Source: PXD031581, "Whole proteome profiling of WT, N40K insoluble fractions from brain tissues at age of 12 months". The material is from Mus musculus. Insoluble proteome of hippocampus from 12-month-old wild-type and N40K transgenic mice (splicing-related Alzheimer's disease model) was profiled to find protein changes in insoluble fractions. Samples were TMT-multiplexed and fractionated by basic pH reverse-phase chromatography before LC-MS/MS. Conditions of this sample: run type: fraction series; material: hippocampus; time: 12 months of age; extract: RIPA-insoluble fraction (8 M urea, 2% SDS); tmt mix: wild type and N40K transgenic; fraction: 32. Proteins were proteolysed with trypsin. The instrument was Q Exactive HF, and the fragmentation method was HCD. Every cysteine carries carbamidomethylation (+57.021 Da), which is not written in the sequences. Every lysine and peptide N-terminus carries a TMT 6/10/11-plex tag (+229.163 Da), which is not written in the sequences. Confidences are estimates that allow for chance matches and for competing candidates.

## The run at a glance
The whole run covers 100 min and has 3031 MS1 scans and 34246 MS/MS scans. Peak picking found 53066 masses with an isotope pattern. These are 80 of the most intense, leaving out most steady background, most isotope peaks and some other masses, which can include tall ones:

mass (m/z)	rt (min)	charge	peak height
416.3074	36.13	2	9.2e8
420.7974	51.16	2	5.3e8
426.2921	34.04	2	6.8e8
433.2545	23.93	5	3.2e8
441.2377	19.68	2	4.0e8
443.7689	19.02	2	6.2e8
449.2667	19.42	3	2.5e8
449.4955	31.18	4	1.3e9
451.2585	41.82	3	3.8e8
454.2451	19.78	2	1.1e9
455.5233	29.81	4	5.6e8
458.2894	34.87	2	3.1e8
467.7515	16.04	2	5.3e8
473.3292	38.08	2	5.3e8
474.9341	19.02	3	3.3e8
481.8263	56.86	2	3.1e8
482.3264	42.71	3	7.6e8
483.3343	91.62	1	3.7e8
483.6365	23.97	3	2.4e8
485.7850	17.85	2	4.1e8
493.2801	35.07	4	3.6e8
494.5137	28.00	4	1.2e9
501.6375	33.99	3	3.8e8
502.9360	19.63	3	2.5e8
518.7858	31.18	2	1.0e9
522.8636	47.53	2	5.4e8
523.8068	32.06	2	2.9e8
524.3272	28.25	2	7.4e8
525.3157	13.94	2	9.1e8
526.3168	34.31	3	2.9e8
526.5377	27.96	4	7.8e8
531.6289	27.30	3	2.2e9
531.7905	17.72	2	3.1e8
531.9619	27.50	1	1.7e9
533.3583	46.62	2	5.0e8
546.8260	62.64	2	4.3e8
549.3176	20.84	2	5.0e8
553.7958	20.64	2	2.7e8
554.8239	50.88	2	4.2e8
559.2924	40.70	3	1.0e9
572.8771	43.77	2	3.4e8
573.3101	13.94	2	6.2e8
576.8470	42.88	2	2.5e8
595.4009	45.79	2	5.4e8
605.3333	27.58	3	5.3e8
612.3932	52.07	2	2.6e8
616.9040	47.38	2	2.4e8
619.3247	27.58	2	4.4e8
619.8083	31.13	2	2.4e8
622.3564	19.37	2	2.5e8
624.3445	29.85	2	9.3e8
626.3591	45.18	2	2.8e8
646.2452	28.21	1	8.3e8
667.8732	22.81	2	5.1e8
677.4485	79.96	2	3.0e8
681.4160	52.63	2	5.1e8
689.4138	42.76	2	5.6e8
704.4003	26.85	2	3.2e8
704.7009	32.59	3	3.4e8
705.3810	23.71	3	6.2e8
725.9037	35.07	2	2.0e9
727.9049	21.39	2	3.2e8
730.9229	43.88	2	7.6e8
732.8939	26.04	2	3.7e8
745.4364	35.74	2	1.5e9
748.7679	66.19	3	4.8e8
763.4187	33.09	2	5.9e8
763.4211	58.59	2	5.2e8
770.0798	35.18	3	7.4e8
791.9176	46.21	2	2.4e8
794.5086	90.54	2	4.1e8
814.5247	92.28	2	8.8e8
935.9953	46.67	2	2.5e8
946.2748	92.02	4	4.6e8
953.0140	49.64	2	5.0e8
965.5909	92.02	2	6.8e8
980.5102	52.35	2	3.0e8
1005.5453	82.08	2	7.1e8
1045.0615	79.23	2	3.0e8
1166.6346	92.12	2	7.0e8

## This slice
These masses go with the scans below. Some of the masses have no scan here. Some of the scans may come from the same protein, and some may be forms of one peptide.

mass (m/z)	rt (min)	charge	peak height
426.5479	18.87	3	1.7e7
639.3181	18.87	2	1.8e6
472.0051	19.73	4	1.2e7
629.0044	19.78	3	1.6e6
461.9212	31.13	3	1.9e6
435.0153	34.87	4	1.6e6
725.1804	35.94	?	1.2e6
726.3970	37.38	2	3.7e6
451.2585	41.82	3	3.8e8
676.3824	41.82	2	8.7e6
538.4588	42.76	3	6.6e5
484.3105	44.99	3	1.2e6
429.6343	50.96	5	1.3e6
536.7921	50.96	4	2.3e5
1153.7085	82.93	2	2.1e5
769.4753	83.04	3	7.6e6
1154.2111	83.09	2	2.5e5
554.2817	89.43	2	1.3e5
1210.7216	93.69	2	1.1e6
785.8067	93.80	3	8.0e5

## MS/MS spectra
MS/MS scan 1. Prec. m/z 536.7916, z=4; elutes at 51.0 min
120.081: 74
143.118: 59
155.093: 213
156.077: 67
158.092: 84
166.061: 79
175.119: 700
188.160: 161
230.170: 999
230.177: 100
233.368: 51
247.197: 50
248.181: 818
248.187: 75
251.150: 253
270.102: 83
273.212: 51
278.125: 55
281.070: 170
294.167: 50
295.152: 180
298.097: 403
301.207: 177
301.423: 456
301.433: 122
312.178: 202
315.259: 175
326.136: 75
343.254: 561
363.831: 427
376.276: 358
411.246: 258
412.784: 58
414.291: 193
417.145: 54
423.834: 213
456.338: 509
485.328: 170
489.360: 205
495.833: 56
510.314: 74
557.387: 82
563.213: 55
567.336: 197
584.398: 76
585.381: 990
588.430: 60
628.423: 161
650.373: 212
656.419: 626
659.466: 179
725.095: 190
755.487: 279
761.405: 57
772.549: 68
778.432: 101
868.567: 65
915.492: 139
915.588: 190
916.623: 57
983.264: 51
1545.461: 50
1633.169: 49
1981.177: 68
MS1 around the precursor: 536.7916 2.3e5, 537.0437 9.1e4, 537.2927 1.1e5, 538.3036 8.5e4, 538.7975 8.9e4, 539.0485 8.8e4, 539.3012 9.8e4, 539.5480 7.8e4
Fragment matches:
y1+ +R: 175.119
y2+ +H: 312.178
y3+ +V: 411.246
y4+ +V: 510.314
y5+ +G: 567.336
b1+ +I: 343.254
b2+ +L: 456.338
b3+ +E: 585.381
b4+ +A: 656.419
b5+ +V: 755.487
b6+ +L: 868.567
y1-NH3+: 158.092
y2-H2O+: 294.167
y2-NH3+: 295.152
y6-CH4SO+: 650.373
y7-CH4SO+: 778.432
y8-CH4SO+: 915.492
a1+: 315.259
a3+: 557.387
a4+: 628.423
int HCHQ: 563.213
tag ion: 230.170
Top hit: ILEAVLHCHQM[+15.9949]GVVHR - probable

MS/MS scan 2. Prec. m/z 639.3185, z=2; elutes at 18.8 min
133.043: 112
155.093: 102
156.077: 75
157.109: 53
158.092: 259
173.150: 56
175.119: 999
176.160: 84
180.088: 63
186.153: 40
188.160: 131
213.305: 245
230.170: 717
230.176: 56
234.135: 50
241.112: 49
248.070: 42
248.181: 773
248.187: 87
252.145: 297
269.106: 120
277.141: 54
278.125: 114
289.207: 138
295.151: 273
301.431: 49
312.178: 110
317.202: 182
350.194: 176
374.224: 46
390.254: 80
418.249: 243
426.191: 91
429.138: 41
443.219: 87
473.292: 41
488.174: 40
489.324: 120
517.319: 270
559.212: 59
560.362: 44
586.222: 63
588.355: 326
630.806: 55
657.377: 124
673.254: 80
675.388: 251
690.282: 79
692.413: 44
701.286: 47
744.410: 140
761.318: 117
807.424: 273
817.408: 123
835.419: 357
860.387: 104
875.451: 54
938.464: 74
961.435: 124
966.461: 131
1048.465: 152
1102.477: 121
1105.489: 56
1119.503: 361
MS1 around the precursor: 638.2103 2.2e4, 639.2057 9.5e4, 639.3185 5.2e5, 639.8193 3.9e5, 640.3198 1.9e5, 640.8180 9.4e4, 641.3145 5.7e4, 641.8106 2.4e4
Fragment matches:
y1+ +R: 175.119
y2+ +H: 312.178
y3+ +M: 443.219
y5+ +SC: 690.282
y6+ +A: 761.318
y7+ +V: 860.387
y8+ +T: 961.435
b1+ +S: 317.202
b2+ +T: 418.249
b3+ +V: 517.319
b4+ +A: 588.355
b5+ +S: 675.388
b6+ +C: 835.419
b7+ +M: 966.461
y1-H2O+: 157.109
y1-NH3+: 158.092
y2-NH3+: 295.151
y3-NH3+: 426.191
y4-NH3+: 586.222
y5-NH3+: 673.254
b5-H2O+: 657.377
b6-H2O+: 817.408
a1+: 289.207
a2+: 390.254
a3+: 489.324
a4+: 560.362
a6+: 807.424
a7+: 938.464
prec-NH3++: 630.806
int MH-CO: 241.112
int SC: 248.070
int MH: 269.106
int CMH: 429.138
immonium C(cam): 133.043
tag ion: 230.170
Top hit: STVASCMHR - secure

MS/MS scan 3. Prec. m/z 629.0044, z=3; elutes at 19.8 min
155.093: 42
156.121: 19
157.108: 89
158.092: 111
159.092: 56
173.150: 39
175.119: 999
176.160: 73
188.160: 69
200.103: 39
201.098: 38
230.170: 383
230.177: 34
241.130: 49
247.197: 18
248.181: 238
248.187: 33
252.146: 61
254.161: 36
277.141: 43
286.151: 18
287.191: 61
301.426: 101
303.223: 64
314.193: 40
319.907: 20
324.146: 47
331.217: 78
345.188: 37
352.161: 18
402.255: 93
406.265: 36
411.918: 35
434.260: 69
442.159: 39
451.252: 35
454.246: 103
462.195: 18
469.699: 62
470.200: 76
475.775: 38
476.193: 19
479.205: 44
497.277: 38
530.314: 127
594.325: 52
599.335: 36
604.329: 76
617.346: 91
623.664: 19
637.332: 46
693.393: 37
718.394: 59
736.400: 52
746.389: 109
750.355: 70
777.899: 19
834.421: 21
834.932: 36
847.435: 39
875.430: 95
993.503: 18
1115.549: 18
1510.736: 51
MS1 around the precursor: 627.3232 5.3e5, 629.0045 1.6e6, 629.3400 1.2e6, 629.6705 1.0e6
Fragment matches:
y1+ +R: 175.119
b1+ +T: 331.217
b2+ +A: 402.255
b3+ +Q: 530.314
b4+ +S: 617.346
b5+ +E: 746.389
b6+ +E: 875.430
b11++: 777.899
y1-H2O+: 157.108
y1-NH3+: 158.092
y2-NH3+: 314.193
y3-NH3+: 451.252
y4-NH3+: 637.332
y5-NH3+: 736.400
y7-NH3++: 497.277
b4-H2O+: 599.335
b8-NH3+: 1115.549
b12-NH3++: 847.435
a1+: 303.223
a5+: 718.394
int AQ: 200.103
int WH: 324.146
immonium W: 159.092
tag ion: 230.170
Top hit: TAQSEETRVWHRR - secure

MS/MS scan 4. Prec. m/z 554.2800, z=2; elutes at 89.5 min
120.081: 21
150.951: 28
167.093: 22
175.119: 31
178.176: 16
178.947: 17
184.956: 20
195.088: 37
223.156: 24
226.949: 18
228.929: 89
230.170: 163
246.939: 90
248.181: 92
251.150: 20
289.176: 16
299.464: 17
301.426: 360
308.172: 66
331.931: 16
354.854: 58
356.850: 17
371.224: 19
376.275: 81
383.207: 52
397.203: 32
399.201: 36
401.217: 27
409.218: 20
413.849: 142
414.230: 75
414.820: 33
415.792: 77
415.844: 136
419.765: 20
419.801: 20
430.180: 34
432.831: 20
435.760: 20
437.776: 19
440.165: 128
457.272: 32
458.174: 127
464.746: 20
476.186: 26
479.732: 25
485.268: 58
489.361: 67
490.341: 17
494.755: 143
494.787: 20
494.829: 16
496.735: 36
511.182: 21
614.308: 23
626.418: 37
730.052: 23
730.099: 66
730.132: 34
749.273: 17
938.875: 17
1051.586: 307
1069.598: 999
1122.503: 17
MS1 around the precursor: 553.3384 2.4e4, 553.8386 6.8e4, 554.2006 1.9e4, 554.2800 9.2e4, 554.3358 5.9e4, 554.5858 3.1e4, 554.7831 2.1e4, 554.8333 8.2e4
Fragment matches: none
Top hit: unassigned

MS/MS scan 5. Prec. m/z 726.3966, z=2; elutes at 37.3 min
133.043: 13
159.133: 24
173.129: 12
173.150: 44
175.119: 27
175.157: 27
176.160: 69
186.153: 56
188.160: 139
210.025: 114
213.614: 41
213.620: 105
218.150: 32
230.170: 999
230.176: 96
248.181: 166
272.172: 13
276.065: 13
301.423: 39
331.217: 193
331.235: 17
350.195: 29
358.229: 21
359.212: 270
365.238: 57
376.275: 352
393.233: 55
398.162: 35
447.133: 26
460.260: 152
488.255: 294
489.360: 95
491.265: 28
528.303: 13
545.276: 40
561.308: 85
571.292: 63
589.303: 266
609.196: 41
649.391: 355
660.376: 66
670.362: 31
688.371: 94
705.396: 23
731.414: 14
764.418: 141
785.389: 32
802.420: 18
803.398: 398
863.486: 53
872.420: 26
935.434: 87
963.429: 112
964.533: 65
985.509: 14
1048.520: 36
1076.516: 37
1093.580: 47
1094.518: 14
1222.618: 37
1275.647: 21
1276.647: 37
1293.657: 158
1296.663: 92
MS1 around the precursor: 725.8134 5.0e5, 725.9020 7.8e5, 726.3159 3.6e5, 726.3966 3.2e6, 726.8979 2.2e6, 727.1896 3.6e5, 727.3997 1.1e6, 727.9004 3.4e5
Fragment matches:
y1+ +K: 376.275
y2+ +L: 489.360
y3+ +C: 649.391
y4+ +D: 764.418
y5+ +V: 863.486
y6+ +T: 964.533
y7+ +E: 1093.580
b1+ +Q[+0.9840]: 359.212
b2+ +E: 488.255
b3+ +T: 589.303
b4+ +V: 688.371
b5+ +D: 803.398
b6+ +C: 963.429
b7+ +L: 1076.516
b3-H2O+: 571.292
b4-H2O+: 670.362
b5-H2O+: 785.389
a1+: 331.217
a2+: 460.260
a3+: 561.308
a4+: 660.376
a6+: 935.434
a7+: 1048.520
int DC: 276.065
immonium C(cam): 133.043
tag ion: 230.170
Top hit: Q[+0.9840]ETVDCLK - secure

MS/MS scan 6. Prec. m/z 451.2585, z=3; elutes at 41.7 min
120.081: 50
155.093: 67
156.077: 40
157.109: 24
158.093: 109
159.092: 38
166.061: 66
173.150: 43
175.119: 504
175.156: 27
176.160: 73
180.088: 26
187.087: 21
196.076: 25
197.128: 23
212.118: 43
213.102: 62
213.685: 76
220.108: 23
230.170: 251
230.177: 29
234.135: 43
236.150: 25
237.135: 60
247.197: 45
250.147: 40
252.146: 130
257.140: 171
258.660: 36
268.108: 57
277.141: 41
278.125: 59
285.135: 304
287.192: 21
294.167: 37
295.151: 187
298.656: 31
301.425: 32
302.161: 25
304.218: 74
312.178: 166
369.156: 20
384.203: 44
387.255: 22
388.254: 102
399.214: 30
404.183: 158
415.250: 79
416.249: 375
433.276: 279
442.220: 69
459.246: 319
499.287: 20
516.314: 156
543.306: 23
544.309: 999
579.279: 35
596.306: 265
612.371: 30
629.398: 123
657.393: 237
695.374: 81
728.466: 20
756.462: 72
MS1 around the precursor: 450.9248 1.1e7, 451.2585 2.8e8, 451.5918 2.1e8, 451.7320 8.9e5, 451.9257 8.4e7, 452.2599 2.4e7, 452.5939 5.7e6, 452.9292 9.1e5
Fragment matches:
y1+ +R: 175.119
y2+ +H: 312.178
y3+ +F: 459.246
y4+ +H: 596.306
y4++: 298.656
y5+ +V: 695.374
b1+ +W: 416.249
b2+ +Q: 544.309
b3+ +I: 657.393
b4+ +V: 756.462
y1-H2O+: 157.109
y1-NH3+: 158.093
y2-H2O+: 294.167
y2-NH3+: 295.151
y3-NH3+: 442.220
y4-NH3+: 579.279
a1+: 388.254
a2+: 516.314
a3+: 629.398
a4+: 728.466
int VH: 237.135
int HF-CO: 257.140
int HF: 285.135
int VHF: 384.203
immonium F: 120.081
immonium W: 159.092
tag ion: 230.170
Top hit: WQIVHFHR - secure

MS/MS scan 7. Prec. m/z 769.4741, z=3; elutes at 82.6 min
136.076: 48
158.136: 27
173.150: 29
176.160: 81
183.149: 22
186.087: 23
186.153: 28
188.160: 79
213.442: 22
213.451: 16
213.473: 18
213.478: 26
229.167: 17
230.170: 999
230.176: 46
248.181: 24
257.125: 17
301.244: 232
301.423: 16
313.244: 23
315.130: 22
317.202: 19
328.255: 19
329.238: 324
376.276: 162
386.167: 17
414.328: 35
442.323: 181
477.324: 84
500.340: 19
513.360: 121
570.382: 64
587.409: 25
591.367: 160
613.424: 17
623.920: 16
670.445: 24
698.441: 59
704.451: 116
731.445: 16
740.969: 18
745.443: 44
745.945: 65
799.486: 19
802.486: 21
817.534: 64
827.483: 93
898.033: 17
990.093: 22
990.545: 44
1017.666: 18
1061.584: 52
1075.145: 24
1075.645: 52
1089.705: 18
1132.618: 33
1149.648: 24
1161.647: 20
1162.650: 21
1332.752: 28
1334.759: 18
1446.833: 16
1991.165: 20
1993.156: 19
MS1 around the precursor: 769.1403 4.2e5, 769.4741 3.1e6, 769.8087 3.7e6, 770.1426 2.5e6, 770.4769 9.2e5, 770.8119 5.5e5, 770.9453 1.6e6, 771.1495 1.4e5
Fragment matches:
y1+ +K: 376.276
y2+ +T: 477.324
y3+ +N: 591.367
y4+ +I: 704.451
y5+ +I: 817.534
b1+ +V: 329.238
b2+ +L: 442.323
b3+ +A: 513.360
b4+ +G: 570.382
b5+ +Q: 698.441
b6+ +E: 827.483
b7+ +Y: 990.545
b8+ +A: 1061.584
b9+ +A: 1132.618
b10++ +K: 745.443
a1+: 301.244
a2+: 414.328
a5+: 670.445
a6+: 799.486
int GQ: 186.087
int AGQ: 257.125
int GQE: 315.130
int AGQE: 386.167
int AAK: 500.340
int AAKI: 613.424
immonium Y: 136.076
tag ion: 230.170
b10++ isotope: 745.945
Top hit: VLAGQEYAAKIINTK - secure

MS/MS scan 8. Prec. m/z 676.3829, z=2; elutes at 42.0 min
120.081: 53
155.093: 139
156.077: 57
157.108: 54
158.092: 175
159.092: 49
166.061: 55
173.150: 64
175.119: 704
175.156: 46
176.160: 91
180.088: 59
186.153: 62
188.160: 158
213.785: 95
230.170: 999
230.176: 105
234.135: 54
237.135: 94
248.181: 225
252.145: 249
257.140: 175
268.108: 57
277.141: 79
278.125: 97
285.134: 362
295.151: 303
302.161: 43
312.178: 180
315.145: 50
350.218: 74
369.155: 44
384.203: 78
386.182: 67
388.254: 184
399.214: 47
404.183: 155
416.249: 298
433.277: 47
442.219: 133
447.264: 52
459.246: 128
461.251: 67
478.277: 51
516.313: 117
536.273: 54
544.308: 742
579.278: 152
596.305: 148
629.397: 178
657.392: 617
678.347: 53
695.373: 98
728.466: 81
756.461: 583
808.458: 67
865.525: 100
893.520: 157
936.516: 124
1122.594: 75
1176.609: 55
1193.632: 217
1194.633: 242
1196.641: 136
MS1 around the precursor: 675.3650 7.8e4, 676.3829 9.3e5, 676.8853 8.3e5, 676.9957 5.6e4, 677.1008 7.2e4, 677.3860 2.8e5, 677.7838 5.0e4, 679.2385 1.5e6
Same neutral mass as scan 6, in a different charge state and at about the same time. Shared peaks include scan 6's b2+, b3+, b4+, y1+, y2+, y3+, y4+ and y5+.
Fragment matches:
y1+ +R: 175.119
y2+ +H: 312.178
y3+ +F: 459.246
y4+ +H: 596.305
y5+ +V: 695.373
y6+ +I: 808.458
y7+ +Q: 936.516
b1+ +W: 416.249
b2+ +Q: 544.308
b3+ +I: 657.392
b4+ +V: 756.461
b5+ +H: 893.520
b5++: 447.264
y1-H2O+: 157.108
y1-NH3+: 158.092
y2-NH3+: 295.151
y3-NH3+: 442.219
y4-NH3+: 579.278
y5-NH3+: 678.347
a1+: 388.254
a2+: 516.313
a3+: 629.397
a4+: 728.466
a5+: 865.525
int VH: 237.135
int HF-CO: 257.140
int HF: 285.134
int IVH: 350.218
int VHF: 384.203
int QIVH: 478.277
immonium F: 120.081
immonium W: 159.092
tag ion: 230.170
Top hit: WQIVHFHR - secure

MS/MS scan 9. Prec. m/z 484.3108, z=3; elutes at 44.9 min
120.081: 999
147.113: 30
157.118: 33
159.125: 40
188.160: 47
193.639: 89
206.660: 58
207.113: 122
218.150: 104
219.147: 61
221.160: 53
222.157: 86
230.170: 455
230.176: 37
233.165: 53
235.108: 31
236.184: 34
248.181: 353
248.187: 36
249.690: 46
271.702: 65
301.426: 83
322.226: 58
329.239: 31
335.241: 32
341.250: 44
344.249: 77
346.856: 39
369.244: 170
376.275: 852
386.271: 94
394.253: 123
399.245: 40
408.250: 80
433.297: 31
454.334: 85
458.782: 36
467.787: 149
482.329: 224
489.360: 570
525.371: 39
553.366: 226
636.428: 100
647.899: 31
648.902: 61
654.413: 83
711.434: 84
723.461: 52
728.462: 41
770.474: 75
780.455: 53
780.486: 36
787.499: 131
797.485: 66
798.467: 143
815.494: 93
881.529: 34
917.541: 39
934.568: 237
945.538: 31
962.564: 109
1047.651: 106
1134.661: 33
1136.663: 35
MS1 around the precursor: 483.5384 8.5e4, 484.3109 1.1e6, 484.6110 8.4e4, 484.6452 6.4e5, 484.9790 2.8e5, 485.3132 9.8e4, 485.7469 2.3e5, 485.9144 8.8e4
Fragment matches:
y1+ +K: 376.275
y2+ +L: 489.360
y3+ +F: 636.428
y4+ +S: 723.461
y5+ +G: 780.486
y6+ +T: 881.529
b1+ +R: 386.271
b1++: 193.639
b5+: 728.462
b6+ +S: 815.494
b6++: 408.250
b7+ +F: 962.564
b2-NH3+: 482.329
b3-NH3+: 553.366
b4-NH3+: 654.413
b5-NH3+: 711.434
b6-H2O+: 797.485
b6-NH3+: 798.467
b6-H2O++: 399.245
b7-NH3+: 945.538
a6+: 787.499
a7+: 934.568
int SF-CO: 207.113
int SF: 235.108
immonium F: 120.081
tag ion: 230.170
Top hit: RIATGSFLK - secure

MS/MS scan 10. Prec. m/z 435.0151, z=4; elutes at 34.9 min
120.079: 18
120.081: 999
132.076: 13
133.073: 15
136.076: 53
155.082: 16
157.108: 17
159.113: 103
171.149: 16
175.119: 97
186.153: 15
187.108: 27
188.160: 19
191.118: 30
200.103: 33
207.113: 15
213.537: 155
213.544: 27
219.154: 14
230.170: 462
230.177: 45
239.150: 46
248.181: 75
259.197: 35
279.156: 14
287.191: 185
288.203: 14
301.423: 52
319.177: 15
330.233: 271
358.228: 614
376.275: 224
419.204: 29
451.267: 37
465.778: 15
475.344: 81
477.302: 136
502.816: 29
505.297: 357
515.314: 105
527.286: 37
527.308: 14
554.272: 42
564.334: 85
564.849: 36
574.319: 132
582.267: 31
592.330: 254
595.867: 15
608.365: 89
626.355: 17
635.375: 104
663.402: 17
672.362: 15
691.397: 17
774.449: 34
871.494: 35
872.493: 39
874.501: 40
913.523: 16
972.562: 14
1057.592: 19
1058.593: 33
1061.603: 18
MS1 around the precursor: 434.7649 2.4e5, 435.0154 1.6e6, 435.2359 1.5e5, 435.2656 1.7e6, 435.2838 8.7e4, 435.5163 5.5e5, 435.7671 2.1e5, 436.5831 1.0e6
Fragment matches:
y1+ +K: 376.275
y2+ +V: 475.344
y3+ +C: 635.375
b1+ +G: 287.191
b2+ +A: 358.228
b3+ +F: 505.297
b4+ +S: 592.330
b5+ +V: 691.397
y4-NH3+: 774.449
y5-NH3++: 465.778
y6-NH3++: 515.314
y7-NH3++: 564.849
y8-NH3++: 608.365
b4-H2O+: 574.319
a1+: 259.197
a2+: 330.233
a3+: 477.302
a4+: 564.334
a5+: 663.402
int SV-CO: 159.113
int SV: 187.108
immonium F: 120.081
tag ion: 230.170
Top hit: GAFSVVRRCVK - secure

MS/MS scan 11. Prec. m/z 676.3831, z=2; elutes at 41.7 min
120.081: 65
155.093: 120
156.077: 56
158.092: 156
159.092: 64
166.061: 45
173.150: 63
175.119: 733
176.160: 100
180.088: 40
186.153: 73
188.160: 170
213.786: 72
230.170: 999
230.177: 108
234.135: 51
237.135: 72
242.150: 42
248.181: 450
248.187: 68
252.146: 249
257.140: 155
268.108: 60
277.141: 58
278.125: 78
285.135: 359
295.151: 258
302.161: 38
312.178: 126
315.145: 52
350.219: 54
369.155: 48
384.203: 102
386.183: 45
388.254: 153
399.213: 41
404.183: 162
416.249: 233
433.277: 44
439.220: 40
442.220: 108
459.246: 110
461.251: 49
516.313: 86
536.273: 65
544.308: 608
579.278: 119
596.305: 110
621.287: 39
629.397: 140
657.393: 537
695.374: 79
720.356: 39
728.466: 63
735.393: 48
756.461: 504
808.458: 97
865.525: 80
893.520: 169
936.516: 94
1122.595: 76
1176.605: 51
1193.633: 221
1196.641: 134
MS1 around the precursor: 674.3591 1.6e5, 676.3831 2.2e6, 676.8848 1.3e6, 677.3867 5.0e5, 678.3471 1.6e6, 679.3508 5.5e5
Same precursor as scan 8 and at about the same time. Shared peaks include that scan's b5+, y1+, y2+, y3+, y4+, y5+, y6+ and y7+.
Fragment matches:
y1+ +R: 175.119
y2+ +H: 312.178
y3+ +F: 459.246
y4+ +H: 596.305
y5+ +V: 695.374
y6+ +I: 808.458
y7+ +Q: 936.516
b1+ +W: 416.249
b2+ +Q: 544.308
b3+ +I: 657.393
b4+ +V: 756.461
b5+ +H: 893.520
y1-NH3+: 158.092
y2-NH3+: 295.151
y3-NH3+: 442.220
y4-NH3+: 579.278
a1+: 388.254
a2+: 516.313
a3+: 629.397
a4+: 728.466
a5+: 865.525
int VH: 237.135
int QI: 242.150
int HF-CO: 257.140
int HF: 285.135
int IVH: 350.219
int VHF: 384.203
immonium F: 120.081
immonium W: 159.092
tag ion: 230.170
Top hit: WQIVHFHR - secure

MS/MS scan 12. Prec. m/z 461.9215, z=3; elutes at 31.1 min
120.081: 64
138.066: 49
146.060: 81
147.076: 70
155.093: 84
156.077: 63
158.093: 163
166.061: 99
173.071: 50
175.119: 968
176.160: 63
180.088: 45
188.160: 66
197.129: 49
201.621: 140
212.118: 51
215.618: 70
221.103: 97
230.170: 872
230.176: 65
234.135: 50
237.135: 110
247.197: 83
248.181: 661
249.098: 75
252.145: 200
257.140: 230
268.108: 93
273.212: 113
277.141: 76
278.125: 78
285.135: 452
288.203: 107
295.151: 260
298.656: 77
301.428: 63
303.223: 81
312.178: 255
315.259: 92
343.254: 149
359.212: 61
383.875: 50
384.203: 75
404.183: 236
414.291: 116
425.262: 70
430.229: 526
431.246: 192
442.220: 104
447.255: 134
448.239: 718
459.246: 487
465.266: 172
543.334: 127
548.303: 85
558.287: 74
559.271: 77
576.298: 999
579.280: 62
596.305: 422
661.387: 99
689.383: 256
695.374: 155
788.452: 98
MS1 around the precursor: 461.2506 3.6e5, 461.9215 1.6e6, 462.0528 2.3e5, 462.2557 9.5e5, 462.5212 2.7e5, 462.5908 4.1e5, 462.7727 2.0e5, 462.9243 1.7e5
Compared with scan 6, this peptide measures about 31.99 Da heavier. The peaks in common include that scan's y1+, y2+, y3+, y4+, y4++ and y5+. Shifted by that mass: scan 6's b1+ to 448.239, b2+ to 576.298, b3+ to 689.383, b4+ to 788.452.
Fragment matches:
y1+ +R: 175.119
y2+ +H: 312.178
y3+ +F: 459.246
y4+ +H: 596.305
y4++: 298.656
y5+ +V: 695.374
b1+ +W[+31.9898]: 448.239
b2+ +Q: 576.298
b3+ +I: 689.383
b4+ +V: 788.452
y1-NH3+: 158.093
y2-NH3+: 295.151
y3-NH3+: 442.220
y4-NH3+: 579.280
b2-H2O+: 558.287
b2-NH3+: 559.271
a2+: 548.303
a3+: 661.387
int VH: 237.135
int HF-CO: 257.140
int HF: 285.135
int VHF: 384.203
immonium F: 120.081
tag ion: 230.170
Top hit: W[+31.9898]QIVHFHR - probable

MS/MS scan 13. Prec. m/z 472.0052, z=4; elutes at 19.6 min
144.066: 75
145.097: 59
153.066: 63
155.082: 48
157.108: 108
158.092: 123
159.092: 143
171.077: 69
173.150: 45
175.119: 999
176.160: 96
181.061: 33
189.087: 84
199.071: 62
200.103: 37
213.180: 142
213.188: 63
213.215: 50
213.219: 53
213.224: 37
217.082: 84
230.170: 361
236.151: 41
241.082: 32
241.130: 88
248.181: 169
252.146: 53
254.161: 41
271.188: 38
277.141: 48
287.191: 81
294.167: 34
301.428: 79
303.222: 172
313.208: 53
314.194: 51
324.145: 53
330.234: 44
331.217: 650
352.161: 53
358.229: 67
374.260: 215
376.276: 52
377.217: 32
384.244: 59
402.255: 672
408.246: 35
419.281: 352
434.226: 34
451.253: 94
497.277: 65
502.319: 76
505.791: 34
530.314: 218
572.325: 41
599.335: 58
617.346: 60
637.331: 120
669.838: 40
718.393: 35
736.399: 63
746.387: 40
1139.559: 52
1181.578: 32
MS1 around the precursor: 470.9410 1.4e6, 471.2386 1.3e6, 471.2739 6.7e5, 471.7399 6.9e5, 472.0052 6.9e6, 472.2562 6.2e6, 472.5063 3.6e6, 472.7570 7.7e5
Same neutral mass as scan 3, in a different charge state and at about the same time. Shared peaks include that scan's b1+, b2+, b3+, b4+, b5+ and y1+.
Fragment matches:
y1+ +R: 175.119
y5++: 377.217
y7++ +TR: 505.791
b1+ +T: 331.217
b2+ +A: 402.255
b3+ +Q: 530.314
b4+ +S: 617.346
b5+ +E: 746.387
y1-H2O+: 157.108
y1-NH3+: 158.092
y2-H2O+: 313.208
y2-NH3+: 314.194
y3-NH3+: 451.253
y4-NH3+: 637.331
y5-NH3+: 736.399
y7-NH3++: 497.277
y10-NH3++: 669.838
b2-H2O+: 384.244
b4-H2O+: 599.335
a1+: 303.222
a2+: 374.260
a3+: 502.319
a5+: 718.393
int SE-CO: 189.087
int SE-H2O: 199.071
int AQ: 200.103
int SE: 217.082
int HR: 294.167
int WH: 324.145
immonium W: 159.092
tag ion: 230.170
Top hit: TAQSEETRVWHRR - secure

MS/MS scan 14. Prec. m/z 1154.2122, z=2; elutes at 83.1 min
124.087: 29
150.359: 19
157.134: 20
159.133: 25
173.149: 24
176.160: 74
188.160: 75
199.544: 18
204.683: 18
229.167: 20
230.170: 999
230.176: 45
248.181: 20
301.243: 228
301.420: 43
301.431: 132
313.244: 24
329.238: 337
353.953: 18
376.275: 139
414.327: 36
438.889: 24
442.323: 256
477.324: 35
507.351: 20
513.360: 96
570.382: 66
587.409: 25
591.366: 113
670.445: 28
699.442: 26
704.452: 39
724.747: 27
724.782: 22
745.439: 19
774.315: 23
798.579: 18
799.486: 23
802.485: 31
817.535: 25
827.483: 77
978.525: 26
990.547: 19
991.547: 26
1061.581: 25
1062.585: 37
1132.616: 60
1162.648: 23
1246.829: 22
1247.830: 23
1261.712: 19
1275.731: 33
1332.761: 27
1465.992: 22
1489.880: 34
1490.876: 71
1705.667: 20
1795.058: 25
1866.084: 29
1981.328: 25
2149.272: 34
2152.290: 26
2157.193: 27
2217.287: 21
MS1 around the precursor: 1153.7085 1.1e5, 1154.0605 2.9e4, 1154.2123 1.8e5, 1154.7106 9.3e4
Fragment matches:
y1+ +K: 376.275
y2+ +T: 477.324
y3+ +N: 591.366
y4+ +I: 704.452
y5+ +I: 817.535
b1+ +V: 329.238
b2+ +L: 442.323
b3+ +A: 513.360
b4+ +G: 570.382
b6+ +QE: 827.483
b7+ +Y: 990.547
b8+ +A: 1061.581
b9+ +A: 1132.616
b10+ +K: 1489.880
b10++: 745.439
a1+: 301.243
a2+: 414.327
a6+: 799.486
tag ion: 230.170
b7+ isotope: 991.547
b8+ isotope: 1062.585
b10+ isotope: 1490.876
Top hit: VLAGQEYAAKIINTK at M+1 - secure

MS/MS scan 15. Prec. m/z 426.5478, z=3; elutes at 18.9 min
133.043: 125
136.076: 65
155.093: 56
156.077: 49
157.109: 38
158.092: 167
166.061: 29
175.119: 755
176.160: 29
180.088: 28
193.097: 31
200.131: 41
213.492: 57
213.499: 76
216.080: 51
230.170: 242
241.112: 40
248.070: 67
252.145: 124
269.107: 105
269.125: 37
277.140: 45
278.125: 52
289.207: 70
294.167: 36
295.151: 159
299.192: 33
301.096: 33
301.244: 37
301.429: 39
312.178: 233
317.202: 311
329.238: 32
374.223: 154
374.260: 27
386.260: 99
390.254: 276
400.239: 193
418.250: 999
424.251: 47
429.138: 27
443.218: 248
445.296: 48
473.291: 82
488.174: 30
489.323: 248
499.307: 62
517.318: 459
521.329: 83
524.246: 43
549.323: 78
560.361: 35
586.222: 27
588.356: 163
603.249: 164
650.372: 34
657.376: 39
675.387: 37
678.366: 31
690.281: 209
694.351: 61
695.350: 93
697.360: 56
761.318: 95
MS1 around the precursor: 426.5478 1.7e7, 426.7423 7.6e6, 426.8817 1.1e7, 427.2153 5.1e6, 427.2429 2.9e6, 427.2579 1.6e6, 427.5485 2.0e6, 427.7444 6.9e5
The same neutral mass as scan 2, at another charge and at about the same time. The peaks in common include that scan's b3+, b4+, b5+, y1+, y2+, y3+, y5+ and y6+.
Fragment matches:
y1+ +R: 175.119
y2+ +H: 312.178
y3+ +M: 443.218
y4+ +C: 603.249
y5+ +S: 690.281
y6+ +A: 761.318
b1+ +S: 317.202
b2+ +T: 418.250
b3+ +V: 517.318
b4+ +A: 588.356
b5+ +S: 675.387
y1-H2O+: 157.109
y1-NH3+: 158.092
y2-H2O+: 294.167
y2-NH3+: 295.151
y4-NH3+: 586.222
b2-H2O+: 400.239
b3-H2O+: 499.307
b5-H2O+: 657.376
a1+: 289.207
a2+: 390.254
a3+: 489.323
a4+: 560.361
int MH-CO: 241.112
int SC: 248.070
int MH: 269.107
int CMH: 429.138
immonium C(cam): 133.043
tag ion: 230.170
Top hit: STVASCMHR - secure

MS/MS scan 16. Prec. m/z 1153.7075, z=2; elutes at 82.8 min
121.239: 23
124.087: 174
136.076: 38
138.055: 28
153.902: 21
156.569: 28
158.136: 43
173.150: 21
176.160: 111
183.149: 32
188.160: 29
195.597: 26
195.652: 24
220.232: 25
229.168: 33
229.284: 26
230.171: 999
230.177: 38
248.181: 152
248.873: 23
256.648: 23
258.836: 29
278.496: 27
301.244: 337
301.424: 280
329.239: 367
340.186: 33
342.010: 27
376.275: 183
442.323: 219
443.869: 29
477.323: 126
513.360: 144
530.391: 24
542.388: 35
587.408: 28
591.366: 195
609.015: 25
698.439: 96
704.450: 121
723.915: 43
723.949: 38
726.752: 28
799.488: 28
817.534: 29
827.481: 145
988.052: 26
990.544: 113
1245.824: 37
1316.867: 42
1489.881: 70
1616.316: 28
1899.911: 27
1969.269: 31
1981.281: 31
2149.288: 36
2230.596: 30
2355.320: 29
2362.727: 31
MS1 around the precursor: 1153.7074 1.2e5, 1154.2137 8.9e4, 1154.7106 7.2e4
Same neutral mass as scan 7, in a different charge state and at about the same time. Recurring here: that scan's b5+, b6+, b7+, y1+, y2+, y3+, y4+ and y5+.
Fragment matches:
y1+ +K: 376.275
y2+ +T: 477.323
y3+ +N: 591.366
y4+ +I: 704.450
y5+ +I: 817.534
y7+ +AK: 1245.824
y8+ +A: 1316.867
b1+ +V: 329.239
b2+ +L: 442.323
b3+ +A: 513.360
b5+ +GQ: 698.439
b6+ +E: 827.481
b7+ +Y: 990.544
b10+ +AAK: 1489.881
a1+: 301.244
a6+: 799.488
int AKI: 542.388
immonium Y: 136.076
tag ion: 230.171
Top hit: VLAGQEYAAKIINTK - secure

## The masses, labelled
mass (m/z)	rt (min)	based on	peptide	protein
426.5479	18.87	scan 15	STVASCMHR	Camk2a
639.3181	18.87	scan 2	STVASCMHR	Camk2a
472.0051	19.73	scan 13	TAQSEETRVWHRR	Camk2a
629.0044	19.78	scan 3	TAQSEETRVWHRR	Camk2a
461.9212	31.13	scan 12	W[+31.9898]QIVHFHR	Camk2a
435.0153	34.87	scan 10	GAFSVVRRCVK	Camk2a (or a close relative)
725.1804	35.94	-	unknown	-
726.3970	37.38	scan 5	Q[+0.9840]ETVDCLK	Camk2a (or a close relative)
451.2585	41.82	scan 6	WQIVHFHR	Camk2a
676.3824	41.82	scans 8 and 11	WQIVHFHR	Camk2a
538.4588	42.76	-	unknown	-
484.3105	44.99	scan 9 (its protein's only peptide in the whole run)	RIATGSFLK	Paics (rests on one peptide)
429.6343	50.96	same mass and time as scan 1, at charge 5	ILEAVLHCHQM[+15.9949]GVVHR	Camk2a (or a close relative)
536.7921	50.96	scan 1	ILEAVLHCHQM[+15.9949]GVVHR	Camk2a (or a close relative)
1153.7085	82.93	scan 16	VLAGQEYAAKIINTK	Camk2a
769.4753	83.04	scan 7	VLAGQEYAAKIINTK	Camk2a
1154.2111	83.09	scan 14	VLAGQEYAAKIINTK at M+1	Camk2a
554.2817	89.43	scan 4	unknown	-
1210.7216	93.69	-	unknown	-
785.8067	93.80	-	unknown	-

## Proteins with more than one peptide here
- Scans 1, 2, 3, 5, 6, 7, 8, 10, 11, 12, 13, 14, 15 and 16: 7 peptides of Calcium/calmodulin-dependent protein kinase type II subunit alpha (Camk2a, P11798). These scans cover residues 22-47, 119-134, 275-291, 446-458 and 462-469 of its 478 residues. 3 of the peptides could also come from a close relative.